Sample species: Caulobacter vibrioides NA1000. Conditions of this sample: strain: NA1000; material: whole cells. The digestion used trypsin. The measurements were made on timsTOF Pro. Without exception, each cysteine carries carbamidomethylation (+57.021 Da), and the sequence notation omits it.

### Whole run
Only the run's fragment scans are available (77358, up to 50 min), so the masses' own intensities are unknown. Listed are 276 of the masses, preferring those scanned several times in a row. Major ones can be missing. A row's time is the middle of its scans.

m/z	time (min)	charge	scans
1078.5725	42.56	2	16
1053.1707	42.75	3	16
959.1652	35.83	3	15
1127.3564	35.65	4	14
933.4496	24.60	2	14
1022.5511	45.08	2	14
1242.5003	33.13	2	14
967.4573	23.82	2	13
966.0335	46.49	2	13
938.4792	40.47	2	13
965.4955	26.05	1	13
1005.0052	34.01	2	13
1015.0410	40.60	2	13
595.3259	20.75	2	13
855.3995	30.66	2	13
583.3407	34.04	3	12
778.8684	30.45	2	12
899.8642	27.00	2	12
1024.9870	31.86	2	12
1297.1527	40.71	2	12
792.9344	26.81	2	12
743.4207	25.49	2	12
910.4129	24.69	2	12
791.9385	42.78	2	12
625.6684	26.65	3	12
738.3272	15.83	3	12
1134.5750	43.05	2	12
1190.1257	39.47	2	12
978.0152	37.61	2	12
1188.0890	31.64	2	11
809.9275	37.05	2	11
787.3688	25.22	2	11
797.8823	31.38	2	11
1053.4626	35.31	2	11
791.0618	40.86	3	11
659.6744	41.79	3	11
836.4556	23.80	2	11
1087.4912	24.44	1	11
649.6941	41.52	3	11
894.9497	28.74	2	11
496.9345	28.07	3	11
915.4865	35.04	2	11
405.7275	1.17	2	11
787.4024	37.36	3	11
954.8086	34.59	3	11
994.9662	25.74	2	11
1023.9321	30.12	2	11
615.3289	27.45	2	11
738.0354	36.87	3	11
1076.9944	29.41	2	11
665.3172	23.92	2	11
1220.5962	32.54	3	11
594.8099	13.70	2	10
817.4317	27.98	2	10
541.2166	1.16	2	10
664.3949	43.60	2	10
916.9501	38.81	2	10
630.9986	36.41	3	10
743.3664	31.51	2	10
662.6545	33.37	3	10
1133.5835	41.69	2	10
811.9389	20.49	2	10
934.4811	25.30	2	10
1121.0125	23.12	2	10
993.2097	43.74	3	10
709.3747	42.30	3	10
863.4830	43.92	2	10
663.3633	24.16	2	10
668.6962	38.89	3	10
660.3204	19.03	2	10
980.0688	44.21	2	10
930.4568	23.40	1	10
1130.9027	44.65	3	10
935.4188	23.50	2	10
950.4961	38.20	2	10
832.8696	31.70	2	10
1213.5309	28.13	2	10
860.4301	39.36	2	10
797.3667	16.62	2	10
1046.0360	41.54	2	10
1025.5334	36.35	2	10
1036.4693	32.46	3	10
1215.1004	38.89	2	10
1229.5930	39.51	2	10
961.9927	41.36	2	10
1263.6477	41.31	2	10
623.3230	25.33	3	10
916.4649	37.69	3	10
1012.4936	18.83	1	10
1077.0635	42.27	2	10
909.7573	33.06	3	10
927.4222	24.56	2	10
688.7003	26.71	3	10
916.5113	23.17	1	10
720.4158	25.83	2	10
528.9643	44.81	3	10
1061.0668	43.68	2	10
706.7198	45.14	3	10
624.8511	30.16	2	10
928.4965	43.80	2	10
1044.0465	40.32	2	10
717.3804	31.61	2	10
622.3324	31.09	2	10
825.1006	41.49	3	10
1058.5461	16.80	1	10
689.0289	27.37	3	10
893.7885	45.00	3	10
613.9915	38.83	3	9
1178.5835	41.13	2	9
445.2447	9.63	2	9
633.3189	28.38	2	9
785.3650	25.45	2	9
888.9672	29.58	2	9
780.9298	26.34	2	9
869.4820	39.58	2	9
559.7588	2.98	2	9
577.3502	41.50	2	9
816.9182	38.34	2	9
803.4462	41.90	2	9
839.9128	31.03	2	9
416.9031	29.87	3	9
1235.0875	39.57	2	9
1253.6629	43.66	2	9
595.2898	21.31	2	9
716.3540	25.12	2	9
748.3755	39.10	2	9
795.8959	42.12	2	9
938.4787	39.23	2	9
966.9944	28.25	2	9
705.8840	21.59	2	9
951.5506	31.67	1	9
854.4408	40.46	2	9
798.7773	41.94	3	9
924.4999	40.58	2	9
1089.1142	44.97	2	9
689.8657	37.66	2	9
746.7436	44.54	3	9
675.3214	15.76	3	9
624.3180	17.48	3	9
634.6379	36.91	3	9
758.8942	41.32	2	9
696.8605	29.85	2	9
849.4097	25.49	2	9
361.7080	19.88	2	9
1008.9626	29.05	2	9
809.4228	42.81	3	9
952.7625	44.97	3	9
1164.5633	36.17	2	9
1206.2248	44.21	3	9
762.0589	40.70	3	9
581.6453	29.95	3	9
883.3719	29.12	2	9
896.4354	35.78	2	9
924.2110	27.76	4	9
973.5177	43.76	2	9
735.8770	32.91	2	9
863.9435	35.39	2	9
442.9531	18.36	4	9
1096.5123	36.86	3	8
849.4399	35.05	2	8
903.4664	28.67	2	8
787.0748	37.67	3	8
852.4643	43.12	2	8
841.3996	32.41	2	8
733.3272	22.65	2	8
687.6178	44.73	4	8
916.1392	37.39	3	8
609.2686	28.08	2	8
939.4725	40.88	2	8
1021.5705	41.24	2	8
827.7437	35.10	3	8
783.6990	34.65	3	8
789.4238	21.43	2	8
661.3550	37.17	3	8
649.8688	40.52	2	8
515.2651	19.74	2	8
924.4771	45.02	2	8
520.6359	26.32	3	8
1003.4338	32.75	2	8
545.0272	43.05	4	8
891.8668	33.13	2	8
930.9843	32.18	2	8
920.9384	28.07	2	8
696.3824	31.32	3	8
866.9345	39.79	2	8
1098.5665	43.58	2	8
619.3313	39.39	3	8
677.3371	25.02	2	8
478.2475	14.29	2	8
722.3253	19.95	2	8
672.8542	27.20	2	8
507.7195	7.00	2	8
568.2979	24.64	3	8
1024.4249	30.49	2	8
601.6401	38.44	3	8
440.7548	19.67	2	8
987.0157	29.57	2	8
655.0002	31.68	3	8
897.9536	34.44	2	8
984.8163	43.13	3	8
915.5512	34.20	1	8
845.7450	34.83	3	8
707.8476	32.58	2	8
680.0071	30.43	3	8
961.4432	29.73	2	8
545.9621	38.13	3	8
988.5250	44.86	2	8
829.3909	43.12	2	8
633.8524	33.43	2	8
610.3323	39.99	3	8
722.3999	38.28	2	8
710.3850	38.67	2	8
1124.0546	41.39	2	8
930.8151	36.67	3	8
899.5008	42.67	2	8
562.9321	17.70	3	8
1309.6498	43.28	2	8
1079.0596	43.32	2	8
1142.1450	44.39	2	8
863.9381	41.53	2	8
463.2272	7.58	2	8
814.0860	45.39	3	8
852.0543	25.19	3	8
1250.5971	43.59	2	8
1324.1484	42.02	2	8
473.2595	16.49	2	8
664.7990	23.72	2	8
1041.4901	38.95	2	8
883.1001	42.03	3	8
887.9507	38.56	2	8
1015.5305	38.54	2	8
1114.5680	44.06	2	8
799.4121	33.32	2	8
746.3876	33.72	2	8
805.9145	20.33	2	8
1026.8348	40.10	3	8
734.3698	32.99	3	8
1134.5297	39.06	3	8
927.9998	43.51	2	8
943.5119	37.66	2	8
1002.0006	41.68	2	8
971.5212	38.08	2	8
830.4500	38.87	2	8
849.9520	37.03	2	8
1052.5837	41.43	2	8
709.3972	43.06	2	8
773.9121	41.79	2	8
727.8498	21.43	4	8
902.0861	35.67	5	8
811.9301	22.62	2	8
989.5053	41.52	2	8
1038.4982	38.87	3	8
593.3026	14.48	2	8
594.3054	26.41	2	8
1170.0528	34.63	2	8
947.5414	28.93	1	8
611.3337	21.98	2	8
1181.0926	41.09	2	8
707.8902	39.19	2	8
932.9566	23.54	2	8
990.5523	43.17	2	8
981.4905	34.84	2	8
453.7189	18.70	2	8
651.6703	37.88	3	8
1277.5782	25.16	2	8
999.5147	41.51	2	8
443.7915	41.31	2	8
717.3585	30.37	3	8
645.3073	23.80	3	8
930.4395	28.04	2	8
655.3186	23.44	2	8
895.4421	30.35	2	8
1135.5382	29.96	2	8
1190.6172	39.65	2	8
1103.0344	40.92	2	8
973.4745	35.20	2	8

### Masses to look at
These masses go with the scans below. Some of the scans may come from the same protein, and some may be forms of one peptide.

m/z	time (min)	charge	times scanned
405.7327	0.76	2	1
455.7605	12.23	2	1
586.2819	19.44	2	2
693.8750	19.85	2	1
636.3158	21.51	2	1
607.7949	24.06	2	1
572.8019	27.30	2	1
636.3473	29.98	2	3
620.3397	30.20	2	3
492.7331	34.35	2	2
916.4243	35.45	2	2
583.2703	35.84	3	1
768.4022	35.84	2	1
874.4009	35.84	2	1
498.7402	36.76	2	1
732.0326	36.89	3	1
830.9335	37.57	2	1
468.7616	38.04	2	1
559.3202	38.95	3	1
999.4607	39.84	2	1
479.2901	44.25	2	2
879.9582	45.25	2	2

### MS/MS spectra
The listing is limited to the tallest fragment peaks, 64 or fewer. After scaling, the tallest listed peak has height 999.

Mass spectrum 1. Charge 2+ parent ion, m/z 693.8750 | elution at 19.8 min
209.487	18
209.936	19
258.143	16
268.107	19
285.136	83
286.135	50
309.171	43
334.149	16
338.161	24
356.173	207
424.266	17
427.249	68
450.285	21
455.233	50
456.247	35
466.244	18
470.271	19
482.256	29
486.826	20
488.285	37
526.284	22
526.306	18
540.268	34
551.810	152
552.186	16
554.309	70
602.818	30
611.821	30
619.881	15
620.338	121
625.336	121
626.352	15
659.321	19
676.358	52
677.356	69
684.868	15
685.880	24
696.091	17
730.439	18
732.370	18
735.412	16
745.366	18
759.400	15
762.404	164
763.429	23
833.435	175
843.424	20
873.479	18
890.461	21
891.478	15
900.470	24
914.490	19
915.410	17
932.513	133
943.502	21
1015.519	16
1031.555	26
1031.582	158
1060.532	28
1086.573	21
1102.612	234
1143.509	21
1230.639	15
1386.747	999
Annotated peaks: {"y4": 488.285, "y7 +AHH": 833.435, "y8 +V": 932.513, "y9 +V": 1031.582, "y10 +A": 1102.612, "y10²⁺": 551.810, "y11²⁺ +H": 620.338, "b2 +FH": 285.136, "b3 +A": 356.173, "b4 +V": 455.233, "b5 +V": 554.309, "b6 +A": 625.336, "b7 +H": 762.404, "y4-H2O": 470.271, "y6-NH3": 745.366, "y8-H2O": 914.490, "y11-NH3²⁺": 611.821, "b3-H2O": 338.161, "a4": 427.249, "parent-H2O²⁺": 684.868, "parent": 1386.747}
Candidate peptides:
* FHAVVAHHDVVR - 99%
From: Phosphatase/phosphohexomutase family protein (CCNA_02181, A0A0H3C8E9)

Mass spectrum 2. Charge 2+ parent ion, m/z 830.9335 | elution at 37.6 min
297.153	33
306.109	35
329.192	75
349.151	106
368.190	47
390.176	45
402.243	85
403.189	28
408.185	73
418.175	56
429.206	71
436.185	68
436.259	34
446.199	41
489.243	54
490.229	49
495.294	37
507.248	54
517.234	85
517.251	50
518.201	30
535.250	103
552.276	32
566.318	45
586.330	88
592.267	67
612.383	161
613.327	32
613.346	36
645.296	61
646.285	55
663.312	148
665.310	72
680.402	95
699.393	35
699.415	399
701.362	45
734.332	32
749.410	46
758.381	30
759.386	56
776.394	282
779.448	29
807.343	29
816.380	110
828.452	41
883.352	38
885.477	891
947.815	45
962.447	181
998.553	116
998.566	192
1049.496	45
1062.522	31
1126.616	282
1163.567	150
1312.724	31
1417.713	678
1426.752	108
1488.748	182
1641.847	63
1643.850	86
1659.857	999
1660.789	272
Annotated peaks: {"y4": 402.243, "y6 +PL": 612.383, "y7 +S": 699.415, "y8 +E": 828.452, "y9 +G": 885.477, "y10 +L": 998.566, "y11 +Q": 1126.616, "y12²⁺ +V": 613.346, "y13 +S": 1312.724, "y15 +GG": 1426.752, "b4": 349.151, "b5 +S": 436.185, "b6 +V": 535.250, "b7 +Q": 663.312, "b8 +L": 776.394, "b10 +GE": 962.447, "b11 +S": 1049.496, "b5-H2O": 418.175, "b6-H2O": 517.234, "b7-H2O": 645.296, "b7-NH3": 646.285, "b8-H2O": 758.381, "b9-NH3": 816.380, "a5": 408.185}
Candidate peptides:
* AYGGSVQLGESPLGGLR - 99%
From: histidine kinase (CCNA_02853, A0A0H3CAV5)
Likely interfering peptide: VAAPGVTVFDDGSIPGR, charge 2, m/z 829.43; its peaks: y3 329.192, b6 495.294, y6 586.330, y7 701.362, y10 1062.522, y11 1163.567

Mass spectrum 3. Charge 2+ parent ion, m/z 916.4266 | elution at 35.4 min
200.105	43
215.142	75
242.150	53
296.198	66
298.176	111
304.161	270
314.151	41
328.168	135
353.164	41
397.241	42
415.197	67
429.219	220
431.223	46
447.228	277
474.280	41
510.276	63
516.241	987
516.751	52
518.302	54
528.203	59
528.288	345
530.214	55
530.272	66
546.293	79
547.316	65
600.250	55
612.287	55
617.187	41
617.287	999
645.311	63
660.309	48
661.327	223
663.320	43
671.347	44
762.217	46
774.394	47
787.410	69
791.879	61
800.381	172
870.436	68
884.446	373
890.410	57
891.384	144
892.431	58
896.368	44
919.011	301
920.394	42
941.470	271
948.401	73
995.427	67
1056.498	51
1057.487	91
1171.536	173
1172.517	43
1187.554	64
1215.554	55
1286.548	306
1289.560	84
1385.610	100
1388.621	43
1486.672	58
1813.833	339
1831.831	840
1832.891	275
Annotated peaks: {"y2 +ER": 304.161, "y4 +PD": 516.241, "y5 +T": 617.287, "y7 +GL": 787.410, "y8 +P": 884.446, "y9 +G": 941.470, "y10 +D": 1056.498, "y11 +D": 1171.536, "y12 +D": 1286.548, "y13 +V": 1385.610, "y14 +T": 1486.672, "y15²⁺ +L": 800.381, "b4": 447.228, "b5 +V": 546.293, "b6 +D": 661.327, "b8 +DD": 891.384, "b9 +G": 948.401, "b12 +PGL": 1215.554, "y5-NH3": 600.250, "y15-NH3²⁺": 791.879, "b3-H2O": 328.168, "b4-H2O": 429.219, "b5-H2O": 528.288, "a5": 518.302, "parent": 1831.831}
Candidate peptides:
* MTLTVDDDGPGLTPDER - 99%
From: histidine kinase (CCNA_02853, A0A0H3CAV5)

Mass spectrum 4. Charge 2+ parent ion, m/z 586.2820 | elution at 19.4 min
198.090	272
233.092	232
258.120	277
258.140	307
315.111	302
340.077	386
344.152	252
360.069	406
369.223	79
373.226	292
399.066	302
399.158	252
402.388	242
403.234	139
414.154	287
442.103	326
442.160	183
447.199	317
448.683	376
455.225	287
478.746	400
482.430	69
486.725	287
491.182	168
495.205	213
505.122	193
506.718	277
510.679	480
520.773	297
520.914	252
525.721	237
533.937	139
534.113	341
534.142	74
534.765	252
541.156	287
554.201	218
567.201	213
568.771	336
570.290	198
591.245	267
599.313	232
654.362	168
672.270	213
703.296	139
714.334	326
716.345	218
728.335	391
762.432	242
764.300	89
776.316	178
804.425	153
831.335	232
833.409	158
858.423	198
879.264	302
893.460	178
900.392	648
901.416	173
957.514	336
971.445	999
Annotated peaks: {"y3 +PPR": 369.223, "y5 +TE": 599.313, "y6 +D": 714.334, "y9 +AGE": 971.445, "b9": 900.392}
Candidate peptides:
* SIAGEDTEPPR - 90%
From: DctA-YdbH superfamily protein (CCNA_03665, A0A0H3CCS4)

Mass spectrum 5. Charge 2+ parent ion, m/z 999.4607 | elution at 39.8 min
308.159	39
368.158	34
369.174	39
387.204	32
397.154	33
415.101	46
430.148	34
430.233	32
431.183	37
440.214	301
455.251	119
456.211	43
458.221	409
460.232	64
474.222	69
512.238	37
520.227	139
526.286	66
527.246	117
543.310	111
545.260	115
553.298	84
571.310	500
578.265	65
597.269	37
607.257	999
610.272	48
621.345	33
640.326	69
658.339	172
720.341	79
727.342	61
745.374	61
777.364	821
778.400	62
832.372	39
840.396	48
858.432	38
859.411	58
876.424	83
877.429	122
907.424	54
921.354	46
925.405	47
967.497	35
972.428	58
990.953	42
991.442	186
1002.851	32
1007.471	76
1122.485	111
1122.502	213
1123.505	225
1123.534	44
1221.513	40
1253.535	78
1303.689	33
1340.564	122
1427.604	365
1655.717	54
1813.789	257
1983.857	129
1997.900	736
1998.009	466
Annotated peaks: {"y4": 520.227, "y5 +S": 607.257, "y6 +L": 720.341, "y7 +G": 777.364, "y9 +MV": 1007.471, "y10 +D": 1122.502, "y11 +M": 1253.535, "y12 +S": 1340.564, "y13 +S": 1427.604, "y15 +DL": 1655.717, "y17 +SA": 1813.789, "b5": 458.221, "b6 +L": 571.310, "b7 +S": 658.339, "b8 +S": 745.374, "b9 +M": 876.424, "b10 +D": 991.442, "b11 +M": 1122.485, "y8-H2O": 858.432, "y8-NH3": 859.411, "b5-H2O": 440.214, "b6-H2O": 553.298, "b7-H2O": 640.326, "a5": 430.233, "a6": 543.310, "parent-NH3²⁺": 990.953, "parent": 1997.900, "y10 iso1": 1123.505}
Candidate peptides:
* AISADLSSMDMVGLSEDEK - 99%
From: Conserved hypothetical cytosolic protein (CCNA_01109, A0A0H3C8N6)

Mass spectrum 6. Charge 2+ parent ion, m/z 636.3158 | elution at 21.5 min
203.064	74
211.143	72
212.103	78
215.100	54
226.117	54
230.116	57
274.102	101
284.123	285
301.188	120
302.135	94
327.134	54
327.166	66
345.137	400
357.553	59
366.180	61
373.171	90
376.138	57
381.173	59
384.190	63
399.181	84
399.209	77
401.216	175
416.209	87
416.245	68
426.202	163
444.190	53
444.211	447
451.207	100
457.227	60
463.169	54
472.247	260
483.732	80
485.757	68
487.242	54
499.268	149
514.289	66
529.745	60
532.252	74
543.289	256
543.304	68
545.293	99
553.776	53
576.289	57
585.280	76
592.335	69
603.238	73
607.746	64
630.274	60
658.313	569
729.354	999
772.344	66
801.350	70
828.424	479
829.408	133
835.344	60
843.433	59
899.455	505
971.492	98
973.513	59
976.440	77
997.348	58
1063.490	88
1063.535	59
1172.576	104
Annotated peaks: {"y3 +PER": 401.216, "y4 +A": 472.247, "y5 +A": 543.289, "y6 +D": 658.313, "y8 +VA": 828.424, "y9 +A": 899.455, "y10²⁺ +A": 485.757, "y12 +DS": 1172.576, "b2 +VD": 215.100, "b3 +S": 302.135, "b4 +A": 373.171, "b5 +A": 444.211, "b8 +VAD": 729.354, "y3-NH3": 384.190, "b3-H2O": 284.123, "b5-H2O": 426.202, "internal-SAA-H2O": 212.103, "internal-SAA": 230.116, "internal-DSA": 274.102}
Candidate peptides:
* VDSAAVADAAPER - 99%
From: DctA-YdbH superfamily protein (CCNA_03665, A0A0H3CCS4)

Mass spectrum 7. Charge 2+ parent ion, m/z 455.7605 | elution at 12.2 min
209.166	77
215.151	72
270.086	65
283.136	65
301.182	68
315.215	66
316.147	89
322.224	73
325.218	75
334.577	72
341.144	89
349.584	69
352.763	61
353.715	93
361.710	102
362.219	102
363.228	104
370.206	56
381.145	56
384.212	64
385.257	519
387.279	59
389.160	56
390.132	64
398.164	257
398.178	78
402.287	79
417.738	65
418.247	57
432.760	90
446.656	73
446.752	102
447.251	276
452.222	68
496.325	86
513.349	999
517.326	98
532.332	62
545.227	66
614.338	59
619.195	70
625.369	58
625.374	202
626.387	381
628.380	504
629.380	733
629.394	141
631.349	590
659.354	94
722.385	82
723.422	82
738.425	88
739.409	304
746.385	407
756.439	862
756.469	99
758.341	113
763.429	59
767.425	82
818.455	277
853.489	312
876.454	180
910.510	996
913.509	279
Annotated peaks: {"y3 +PLR": 385.257, "y4 +K": 513.349, "y5 +D": 628.380, "y6 +Q": 756.439, "y7 +P": 853.489, "b3 +GPQ": 283.136, "b4 +D": 398.164, "y4-NH3": 496.325, "y6-H2O": 738.425, "y6-NH3": 739.409, "y6-NH3²⁺": 370.206, "y7-H2O²⁺": 418.247, "b4-NH3": 381.145, "parent-H2O²⁺": 446.752, "parent-NH3²⁺": 447.251, "parent": 910.510, "internal-PQD": 341.144}
Candidate peptides:
* GPQDKPLR - 99%
From: histidine kinase (CCNA_02853, A0A0H3CAV5)

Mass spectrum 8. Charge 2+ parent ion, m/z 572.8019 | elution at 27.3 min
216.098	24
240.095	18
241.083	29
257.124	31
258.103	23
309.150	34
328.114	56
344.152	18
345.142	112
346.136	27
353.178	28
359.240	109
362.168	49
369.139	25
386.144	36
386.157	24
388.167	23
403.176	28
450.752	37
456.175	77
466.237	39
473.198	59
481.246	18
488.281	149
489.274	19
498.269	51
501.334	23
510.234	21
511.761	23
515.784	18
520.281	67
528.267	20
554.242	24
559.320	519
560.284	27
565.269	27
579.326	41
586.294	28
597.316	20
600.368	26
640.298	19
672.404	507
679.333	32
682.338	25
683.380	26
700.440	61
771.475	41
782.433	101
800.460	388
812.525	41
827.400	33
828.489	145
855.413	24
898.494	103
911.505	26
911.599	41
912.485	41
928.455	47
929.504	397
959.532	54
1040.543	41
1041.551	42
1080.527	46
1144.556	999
Annotated peaks: {"y3 +LAR": 359.240, "y4 +E": 488.281, "y5 +A": 559.320, "y6 +L": 672.404, "y7 +Q": 800.460, "y8 +E": 929.504, "b2 +SQ": 216.098, "b3 +E": 345.142, "b4 +Q": 473.198, "y8-H2O": 911.505, "y8-NH3": 912.485, "y9-NH3": 1040.543, "y9-H2O²⁺": 520.281, "b3-NH3": 328.114, "b4-NH3": 456.175, "b6-NH3": 640.298, "y9-NH3 iso1": 1041.551}
Candidate peptides:
* SQEQLAELAR - 99%
From: Non-motile and phage-resistance protein (pleC, P37894)
Likely interfering peptide: NAMGAQAVALAK, charge 2, m/z 572.81; its peaks: y7 700.440, y8 771.475, y9 828.489, y10 959.532

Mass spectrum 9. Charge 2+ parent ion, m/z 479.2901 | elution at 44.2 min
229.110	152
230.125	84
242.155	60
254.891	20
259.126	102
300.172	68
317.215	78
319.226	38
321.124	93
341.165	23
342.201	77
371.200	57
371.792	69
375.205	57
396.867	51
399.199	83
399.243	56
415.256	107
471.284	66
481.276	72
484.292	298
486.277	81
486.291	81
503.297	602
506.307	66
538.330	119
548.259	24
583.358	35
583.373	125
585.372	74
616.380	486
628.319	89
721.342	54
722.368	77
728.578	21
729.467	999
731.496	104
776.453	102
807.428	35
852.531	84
Annotated peaks: {"y3 +AVK": 317.215, "y4 +W": 503.297, "y5 +L": 616.380, "y6 +L": 729.467, "b3 +DLL": 342.201, "y4-NH3": 486.277, "internal-LW": 300.172, "internal-LLWA": 484.292}
Candidate peptides:
* DLLLWAVK - 98%
From: Conserved hypothetical cytosolic protein (CCNA_01109, A0A0H3C8N6)

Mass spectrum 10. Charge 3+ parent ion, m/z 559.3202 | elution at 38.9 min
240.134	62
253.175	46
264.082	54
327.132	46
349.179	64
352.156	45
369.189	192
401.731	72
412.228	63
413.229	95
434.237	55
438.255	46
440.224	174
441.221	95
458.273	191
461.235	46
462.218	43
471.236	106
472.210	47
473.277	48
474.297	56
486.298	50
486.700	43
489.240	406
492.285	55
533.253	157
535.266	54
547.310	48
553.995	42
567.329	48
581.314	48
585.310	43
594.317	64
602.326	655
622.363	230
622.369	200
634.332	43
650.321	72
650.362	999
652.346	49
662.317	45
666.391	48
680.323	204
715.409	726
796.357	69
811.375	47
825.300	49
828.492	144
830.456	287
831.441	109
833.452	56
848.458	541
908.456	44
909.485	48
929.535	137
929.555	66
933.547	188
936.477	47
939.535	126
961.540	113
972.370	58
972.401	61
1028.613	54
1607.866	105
Annotated peaks: {"y4": 489.240, "y5 +I": 602.326, "y6 +L": 715.409, "y7 +I": 828.492, "y8 +T": 929.535, "b3 +RPD": 369.189, "b4 +A": 440.224, "b6 +PL": 650.362, "b8 +PT": 848.458, "b9 +I": 961.540, "y4-H2O": 471.236, "y4-NH3": 472.210, "b3-NH3": 352.156, "b8-H2O": 830.456, "b8-NH3": 831.441, "a4": 412.228, "a6": 622.363, "a9": 933.547}
Candidate peptides:
* RPDAPLPTILIENAR - 99%
From: DctA-YdbH superfamily protein (CCNA_03665, A0A0H3CCS4)

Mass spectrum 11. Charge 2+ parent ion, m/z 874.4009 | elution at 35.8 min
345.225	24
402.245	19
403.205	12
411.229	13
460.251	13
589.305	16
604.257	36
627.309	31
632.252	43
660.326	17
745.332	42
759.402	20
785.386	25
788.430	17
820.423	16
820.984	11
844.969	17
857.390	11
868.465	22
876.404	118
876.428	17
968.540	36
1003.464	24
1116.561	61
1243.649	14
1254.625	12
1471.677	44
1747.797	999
Annotated peaks: {"y3 +AVR": 345.225, "y4 +D": 460.251, "y5 +E": 589.305, "y6 +A": 660.326, "y7 +V": 759.402, "y9 +ED": 1003.464, "y10 +L": 1116.561, "y11²⁺ +H": 627.309, "y13 +SM": 1471.677, "b5": 632.252, "b6 +L": 745.332, "y8-NH3": 857.390, "a5": 604.257, "parent": 1747.797}
Candidate peptides:
* FESMHLEDVAEDAVR - 99%
From: Non-motile and phage-resistance protein (pleC, P37894)

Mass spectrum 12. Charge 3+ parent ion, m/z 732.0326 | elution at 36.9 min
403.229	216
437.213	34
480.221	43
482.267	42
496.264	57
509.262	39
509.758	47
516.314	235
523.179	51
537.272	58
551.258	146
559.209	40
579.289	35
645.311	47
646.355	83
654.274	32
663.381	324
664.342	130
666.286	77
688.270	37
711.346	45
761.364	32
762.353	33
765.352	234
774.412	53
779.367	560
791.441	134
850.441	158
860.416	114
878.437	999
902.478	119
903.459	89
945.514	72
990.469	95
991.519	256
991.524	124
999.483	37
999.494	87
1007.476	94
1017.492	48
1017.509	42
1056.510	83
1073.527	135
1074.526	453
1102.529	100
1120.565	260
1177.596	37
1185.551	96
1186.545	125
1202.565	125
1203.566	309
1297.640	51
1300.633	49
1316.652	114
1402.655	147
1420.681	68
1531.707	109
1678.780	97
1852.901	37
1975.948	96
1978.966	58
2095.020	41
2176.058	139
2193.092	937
Annotated peaks: no assignments
Candidate peptides: unidentified

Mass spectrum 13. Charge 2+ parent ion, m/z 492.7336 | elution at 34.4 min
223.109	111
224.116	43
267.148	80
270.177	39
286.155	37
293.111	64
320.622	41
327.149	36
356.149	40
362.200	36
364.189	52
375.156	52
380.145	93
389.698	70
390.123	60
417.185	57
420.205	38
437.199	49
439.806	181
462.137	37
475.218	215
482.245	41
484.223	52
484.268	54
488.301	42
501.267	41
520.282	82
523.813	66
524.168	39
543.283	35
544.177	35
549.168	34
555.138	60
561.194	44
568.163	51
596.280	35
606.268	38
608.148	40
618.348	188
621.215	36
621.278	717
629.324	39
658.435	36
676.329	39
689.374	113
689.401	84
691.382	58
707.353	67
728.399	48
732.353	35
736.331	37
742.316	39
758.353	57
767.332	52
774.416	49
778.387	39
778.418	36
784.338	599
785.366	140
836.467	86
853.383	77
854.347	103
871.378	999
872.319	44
Annotated peaks: {"y4": 621.278, "y5 +Y": 784.338, "y6 +S": 871.378, "b3 +LSY": 364.189, "y5-NH3": 767.332, "y6-NH3": 854.347, "b4-H2O": 475.218, "b5-H2O": 606.268, "parent-NH3²⁺": 484.223, "internal-YE": 293.111, "internal-SYE": 380.145}
Candidate peptides:
* LSYEMWR - 85%
From: Conserved hypothetical cytosolic protein (CCNA_01109, A0A0H3C8N6)

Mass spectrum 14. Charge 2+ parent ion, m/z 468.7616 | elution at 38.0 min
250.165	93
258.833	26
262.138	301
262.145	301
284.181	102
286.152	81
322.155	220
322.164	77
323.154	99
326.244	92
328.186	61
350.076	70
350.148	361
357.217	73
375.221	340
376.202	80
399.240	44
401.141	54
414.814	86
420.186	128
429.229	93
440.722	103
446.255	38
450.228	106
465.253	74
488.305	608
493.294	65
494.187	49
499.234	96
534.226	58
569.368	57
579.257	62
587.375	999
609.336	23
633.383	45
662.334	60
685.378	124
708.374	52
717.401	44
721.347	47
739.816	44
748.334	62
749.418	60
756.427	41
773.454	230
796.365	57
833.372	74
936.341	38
Annotated peaks: {"y2 +DK": 262.138, "y3 +L": 375.221, "y4 +I": 488.305, "y5 +V": 587.375, "y6 +W": 773.454, "b2 +YW": 350.148, "y5-H2O": 569.368, "y6-NH3": 756.427, "a2": 322.155, "internal-WV": 286.152, "internal-VIL": 326.244, "internal-WVI": 399.240}
Candidate peptides:
* YWVILDK - 99%
From: histidine kinase (CCNA_02853, A0A0H3CAV5)

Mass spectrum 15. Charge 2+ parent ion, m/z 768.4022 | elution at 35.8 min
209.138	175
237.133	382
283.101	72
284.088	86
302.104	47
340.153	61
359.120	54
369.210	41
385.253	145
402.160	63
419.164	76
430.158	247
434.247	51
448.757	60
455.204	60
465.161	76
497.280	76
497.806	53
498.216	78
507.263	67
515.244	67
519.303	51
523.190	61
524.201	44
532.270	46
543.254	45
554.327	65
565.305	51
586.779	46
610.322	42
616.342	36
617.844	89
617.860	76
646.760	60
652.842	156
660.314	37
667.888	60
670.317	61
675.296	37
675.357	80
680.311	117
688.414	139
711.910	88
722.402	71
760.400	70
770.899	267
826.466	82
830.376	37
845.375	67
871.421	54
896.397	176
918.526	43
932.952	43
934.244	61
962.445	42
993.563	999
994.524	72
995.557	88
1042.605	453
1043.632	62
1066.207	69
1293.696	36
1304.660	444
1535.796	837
Annotated peaks: {"y3 +LPR": 385.253, "y6 +FGV": 688.414, "y8²⁺ +AH": 448.757, "y9 +P": 993.563, "y9²⁺": 497.280, "y11²⁺ +QL": 617.860, "y12²⁺ +D": 675.357, "b3 +ADD": 302.104, "b4 +Q": 430.158, "b3-H2O": 284.088, "b8-H2O": 830.376, "a4": 402.160, "parent": 1535.796, "internal-DDQ": 359.120}
Candidate peptides:
* ADDQLPAHFGVLPR - 99%
From: Conserved hypothetical cytosolic protein (CCNA_01109, A0A0H3C8N6)

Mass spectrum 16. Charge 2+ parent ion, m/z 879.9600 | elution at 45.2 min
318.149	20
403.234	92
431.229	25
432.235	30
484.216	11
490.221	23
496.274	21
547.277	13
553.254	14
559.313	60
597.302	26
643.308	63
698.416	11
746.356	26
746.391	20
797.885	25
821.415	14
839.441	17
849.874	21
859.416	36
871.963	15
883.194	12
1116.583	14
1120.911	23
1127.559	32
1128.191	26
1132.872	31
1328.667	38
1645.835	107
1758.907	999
Annotated peaks: {"y4": 490.221, "y7 +FLA": 821.415, "y10 +PVV": 1116.583, "y12 +PD": 1328.667, "y13²⁺ +Y": 746.391, "y15 +PG": 1645.835, "b4": 431.229, "b6 +PD": 643.308, "b8 +PV": 839.441, "a4": 403.234, "parent": 1758.907}
Candidate peptides:
* LPGYPDPVVFLAAEDR - 90%
From: histidine kinase (CCNA_02853, A0A0H3CAV5)

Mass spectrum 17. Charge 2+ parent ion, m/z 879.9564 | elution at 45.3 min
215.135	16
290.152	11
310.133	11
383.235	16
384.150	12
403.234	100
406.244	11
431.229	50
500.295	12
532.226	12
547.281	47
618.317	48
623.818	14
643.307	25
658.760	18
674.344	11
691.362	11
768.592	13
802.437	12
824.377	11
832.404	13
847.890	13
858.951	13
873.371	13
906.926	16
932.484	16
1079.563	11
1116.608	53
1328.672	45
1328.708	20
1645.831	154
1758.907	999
The same precursor as scan 16 and at about the same time. Shared peaks include scan 16's b4, b6, y10, y12 and y15.
Annotated peaks: {"y6": 674.344, "y10": 1116.608, "y12 +PD": 1328.672, "y15 +PGY": 1645.831, "b4": 431.229, "b6 +PD": 643.307, "a4": 403.234, "parent": 1758.907}
Candidate peptides:
* LPGYPDPVVFLAAEDR - 90%
From: histidine kinase (CCNA_02853, A0A0H3CAV5)

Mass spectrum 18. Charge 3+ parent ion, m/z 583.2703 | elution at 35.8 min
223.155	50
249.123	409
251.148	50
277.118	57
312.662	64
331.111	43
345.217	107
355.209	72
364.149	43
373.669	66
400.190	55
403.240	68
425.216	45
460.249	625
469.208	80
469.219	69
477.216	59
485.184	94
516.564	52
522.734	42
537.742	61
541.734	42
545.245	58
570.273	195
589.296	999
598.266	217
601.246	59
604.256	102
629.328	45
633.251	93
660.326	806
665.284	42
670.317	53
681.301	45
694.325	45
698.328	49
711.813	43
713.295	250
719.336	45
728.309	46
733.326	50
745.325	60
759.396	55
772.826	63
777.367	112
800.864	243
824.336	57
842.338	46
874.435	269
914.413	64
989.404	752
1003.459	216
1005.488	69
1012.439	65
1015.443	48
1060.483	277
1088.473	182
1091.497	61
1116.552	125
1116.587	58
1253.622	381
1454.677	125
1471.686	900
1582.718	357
The same neutral mass as scan 11, in a different charge state and at about the same time. The peaks in common include that scan's b6, y4, y5, y6, y7, y9, y10 and y13.
Annotated peaks: {"y4": 460.249, "y5 +E": 589.296, "y6 +A": 660.326, "y7 +V": 759.396, "y8 +D": 874.435, "y9 +E": 1003.459, "y10 +L": 1116.552, "y11 +H": 1253.622, "y13 +SM": 1471.686, "y14²⁺ +E": 800.864, "b2 +FE": 277.118, "b3 +S": 364.149, "b6 +MHL": 745.325, "b8 +ED": 989.404, "b9 +V": 1088.473, "y13-NH3": 1454.677, "y14-H2O": 1582.718, "a2": 249.123, "a9": 1060.483, "internal-HL-CO": 223.155, "internal-HL": 251.148, "internal-SMHL": 469.219, "internal-ESMH": 485.184}
Candidate peptides:
* FESMHLEDVAEDAVR - 99%
From: Non-motile and phage-resistance protein (pleC, P37894)

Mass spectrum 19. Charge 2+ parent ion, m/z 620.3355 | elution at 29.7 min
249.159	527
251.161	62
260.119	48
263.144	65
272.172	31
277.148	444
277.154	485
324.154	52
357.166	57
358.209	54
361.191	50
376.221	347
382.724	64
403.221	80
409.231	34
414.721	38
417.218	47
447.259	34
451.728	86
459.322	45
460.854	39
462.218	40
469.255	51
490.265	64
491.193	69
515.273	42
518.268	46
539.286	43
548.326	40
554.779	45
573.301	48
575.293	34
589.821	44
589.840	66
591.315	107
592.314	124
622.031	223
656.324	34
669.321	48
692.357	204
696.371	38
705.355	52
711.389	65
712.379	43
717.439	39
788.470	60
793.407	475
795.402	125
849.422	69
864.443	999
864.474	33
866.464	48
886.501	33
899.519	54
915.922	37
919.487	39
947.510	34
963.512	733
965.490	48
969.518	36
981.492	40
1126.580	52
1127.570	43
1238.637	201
Annotated peaks: {"y4": 490.265, "y5 +T": 591.315, "y6 +T": 692.357, "y7 +T": 793.407, "y8 +A": 864.443, "y9 +V": 963.512, "y10 +Y": 1126.580, "b2 +LY": 277.154, "b3 +V": 376.221, "b4 +A": 447.259, "y5-H2O": 573.301, "y10-H2O²⁺": 554.779, "b3-H2O": 358.209, "a2": 249.159, "internal-TTSL": 403.221}
Candidate peptides:
* LYVATTTSLDR - 99%
From: Non-motile and phage-resistance protein (pleC, P37894)

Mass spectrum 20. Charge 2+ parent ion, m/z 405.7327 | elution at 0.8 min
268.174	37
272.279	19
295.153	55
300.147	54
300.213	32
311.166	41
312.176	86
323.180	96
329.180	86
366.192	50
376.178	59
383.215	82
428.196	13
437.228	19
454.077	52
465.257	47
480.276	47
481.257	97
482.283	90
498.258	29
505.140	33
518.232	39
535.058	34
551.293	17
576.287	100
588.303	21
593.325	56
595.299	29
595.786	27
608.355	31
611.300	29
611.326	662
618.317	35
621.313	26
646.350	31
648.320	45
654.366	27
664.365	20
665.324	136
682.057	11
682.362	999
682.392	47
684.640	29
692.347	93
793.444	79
Annotated peaks: {"y2 +HR": 312.176, "y3 +A": 383.215, "y4 +V": 482.283, "y5 +E": 611.326, "y6 +A": 682.362, "b3 +KAE": 329.180, "y2-NH3": 295.153, "y3-NH3": 366.192, "y4-NH3": 465.257}
Candidate peptides:
* KAEVAHR - 99%
From: Non-motile and phage-resistance protein (pleC, P37894)

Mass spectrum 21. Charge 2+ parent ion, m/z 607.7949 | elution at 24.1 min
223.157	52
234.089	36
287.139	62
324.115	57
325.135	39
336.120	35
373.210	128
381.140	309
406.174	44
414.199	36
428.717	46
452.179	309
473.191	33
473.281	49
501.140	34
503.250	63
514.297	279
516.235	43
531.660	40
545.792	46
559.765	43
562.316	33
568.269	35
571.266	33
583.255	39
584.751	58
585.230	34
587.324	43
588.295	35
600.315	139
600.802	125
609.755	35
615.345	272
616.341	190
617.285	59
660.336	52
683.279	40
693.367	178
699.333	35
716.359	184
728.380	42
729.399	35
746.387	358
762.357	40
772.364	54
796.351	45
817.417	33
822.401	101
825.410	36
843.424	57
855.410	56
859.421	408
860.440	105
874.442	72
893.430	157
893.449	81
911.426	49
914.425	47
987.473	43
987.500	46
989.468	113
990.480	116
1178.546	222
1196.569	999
Annotated peaks: {"y4": 514.297, "y5 +T": 615.345, "y6 +M": 746.387, "y7 +A": 817.417, "y8 +G": 874.442, "y9 +D": 989.468, "b9": 911.426, "y6-H2O": 728.380, "y8-H2O²⁺": 428.717, "b3-NH3": 324.115, "b4-NH3": 381.140, "b5-NH3": 452.179, "b7-H2O": 683.279}
Candidate peptides:
* QPDGAMTPIER - 99%
From: histidine kinase (CCNA_02853, A0A0H3CAV5)

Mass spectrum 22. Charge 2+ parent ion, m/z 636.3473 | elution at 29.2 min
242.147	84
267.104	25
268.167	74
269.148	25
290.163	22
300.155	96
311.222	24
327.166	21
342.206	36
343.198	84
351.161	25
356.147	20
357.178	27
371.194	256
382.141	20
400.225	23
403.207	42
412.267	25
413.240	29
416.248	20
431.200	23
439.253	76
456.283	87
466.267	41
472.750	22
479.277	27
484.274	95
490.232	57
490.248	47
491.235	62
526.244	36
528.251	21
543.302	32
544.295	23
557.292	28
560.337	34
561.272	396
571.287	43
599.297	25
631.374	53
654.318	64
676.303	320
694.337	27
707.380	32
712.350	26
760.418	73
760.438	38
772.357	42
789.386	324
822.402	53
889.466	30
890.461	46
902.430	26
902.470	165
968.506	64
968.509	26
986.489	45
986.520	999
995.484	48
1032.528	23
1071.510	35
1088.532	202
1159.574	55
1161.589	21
Annotated peaks: {"y5": 560.337, "y6 +A": 631.374, "y7 +E": 760.418, "y8 +E": 889.466, "y9 +P": 986.520, "y10²⁺ +V": 543.302, "b7": 712.350, "y9-H2O": 968.506, "b3-H2O": 268.167, "b7-H2O": 694.337, "internal-EAV": 300.155, "internal-PEE": 356.147}
Candidate peptides:
* VSVPEEAVQSVK - 99%
From: Nickel-cobalt-cadmium resistance protein NccB (CCNA_02807, A0A0H3CAR8)
Likely interfering peptide: LAGELLDASNNR, charge 2, m/z 636.83; its peaks: b3 242.147, b4 371.194, y3 403.207, b5 484.274, y4 490.232, y5 561.272, y6 676.303, y7 789.386, y8 902.470, y10 1088.532, y11 1159.574

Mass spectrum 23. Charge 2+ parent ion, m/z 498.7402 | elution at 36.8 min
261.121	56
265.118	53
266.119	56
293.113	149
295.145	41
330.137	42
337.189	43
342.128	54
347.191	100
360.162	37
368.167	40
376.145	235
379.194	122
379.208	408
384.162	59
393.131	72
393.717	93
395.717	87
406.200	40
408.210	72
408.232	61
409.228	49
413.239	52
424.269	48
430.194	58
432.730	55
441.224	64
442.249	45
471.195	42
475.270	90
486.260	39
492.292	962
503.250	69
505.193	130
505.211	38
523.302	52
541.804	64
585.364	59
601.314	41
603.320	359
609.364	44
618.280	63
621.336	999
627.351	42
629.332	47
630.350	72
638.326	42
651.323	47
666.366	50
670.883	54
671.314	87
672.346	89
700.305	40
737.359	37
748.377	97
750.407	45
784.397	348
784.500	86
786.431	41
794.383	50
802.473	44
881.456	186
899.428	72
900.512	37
Annotated peaks: {"y3 +FGR": 379.208, "y4 +L": 492.292, "y5 +E": 621.336, "y6 +Y": 784.397, "y7 +P": 881.456, "y7²⁺": 441.224, "b3 +DPY": 376.145, "b4 +E": 505.193, "b5 +L": 618.280, "y4-NH3": 475.270, "y5-H2O": 603.320, "internal-PY": 261.121, "internal-YE-CO": 265.118, "internal-YE": 293.113, "internal-YEL": 406.200, "internal-PYEL": 503.250}
Candidate peptides:
* DPYELFGR - 99%
From: Conserved hypothetical cytosolic protein (CCNA_01109, A0A0H3C8N6)

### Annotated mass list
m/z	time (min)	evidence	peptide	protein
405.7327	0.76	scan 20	KAEVAHR	pleC
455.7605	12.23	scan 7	GPQDKPLR	histidine kinase (A0A0H3CAV5)
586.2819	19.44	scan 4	SIAGEDTEPPR	DctA-YdbH superfamily protein (A0A0H3CCS4)
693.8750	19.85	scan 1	FHAVVAHHDVVR	Phosphatase/phosphohexomutase family protein (A0A0H3C8E9)
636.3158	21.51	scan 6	VDSAAVADAAPER	DctA-YdbH superfamily protein (A0A0H3CCS4)
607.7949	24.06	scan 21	QPDGAMTPIER	histidine kinase (A0A0H3CAV5)
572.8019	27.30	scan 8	SQEQLAELAR	pleC
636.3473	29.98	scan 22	VSVPEEAVQSVK	Nickel-cobalt-cadmium resistance protein NccB (A0A0H3CAR8)
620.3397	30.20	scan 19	LYVATTTSLDR	pleC
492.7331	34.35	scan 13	LSYEMWR	Conserved hypothetical cytosolic protein (A0A0H3C8N6)
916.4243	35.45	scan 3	MTLTVDDDGPGLTPDER	histidine kinase (A0A0H3CAV5)
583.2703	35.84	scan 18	FESMHLEDVAEDAVR	pleC
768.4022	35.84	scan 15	ADDQLPAHFGVLPR	Conserved hypothetical cytosolic protein (A0A0H3C8N6)
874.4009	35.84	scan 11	FESMHLEDVAEDAVR	pleC
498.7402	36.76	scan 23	DPYELFGR	Conserved hypothetical cytosolic protein (A0A0H3C8N6)
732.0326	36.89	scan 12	not assigned	-
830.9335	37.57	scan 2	AYGGSVQLGESPLGGLR	histidine kinase (A0A0H3CAV5)
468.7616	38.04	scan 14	YWVILDK	histidine kinase (A0A0H3CAV5)
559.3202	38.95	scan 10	RPDAPLPTILIENAR	DctA-YdbH superfamily protein (A0A0H3CCS4)
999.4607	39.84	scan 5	AISADLSSMDMVGLSEDEK	Conserved hypothetical cytosolic protein (A0A0H3C8N6)
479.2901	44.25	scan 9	DLLLWAVK	Conserved hypothetical cytosolic protein (A0A0H3C8N6)
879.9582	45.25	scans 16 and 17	LPGYPDPVVFLAAEDR	histidine kinase (A0A0H3CAV5)

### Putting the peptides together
- Scans 2, 3, 7, 14, 16, 17 and 21: 6 peptides of histidine kinase (CCNA_02853, A0A0H3CAV5). These scans cover residues 86-103, 136-143, 151-166, 393-409 and 439-455 of its 465 residues.
- Scans 4, 6 and 10: 3 peptides of DctA-YdbH superfamily protein (CCNA_03665, A0A0H3CCS4). These scans cover residues 157-171, 679-691 and 1063-1073 of its 1079 residues.
- Scans 5, 9, 13, 15 and 23: 5 peptides of Conserved hypothetical cytosolic protein (CCNA_01109, A0A0H3C8N6). These scans cover residues 78-96, 100-107, 346-359 and 465-479 of its 596 residues.
- Scans 8, 11, 18, 19 and 20: 4 peptides of Non-motile and phage-resistance protein (pleC, P37894). These scans cover residues 165-175, 307-313, 576-585 and 675-689 of its 842 residues.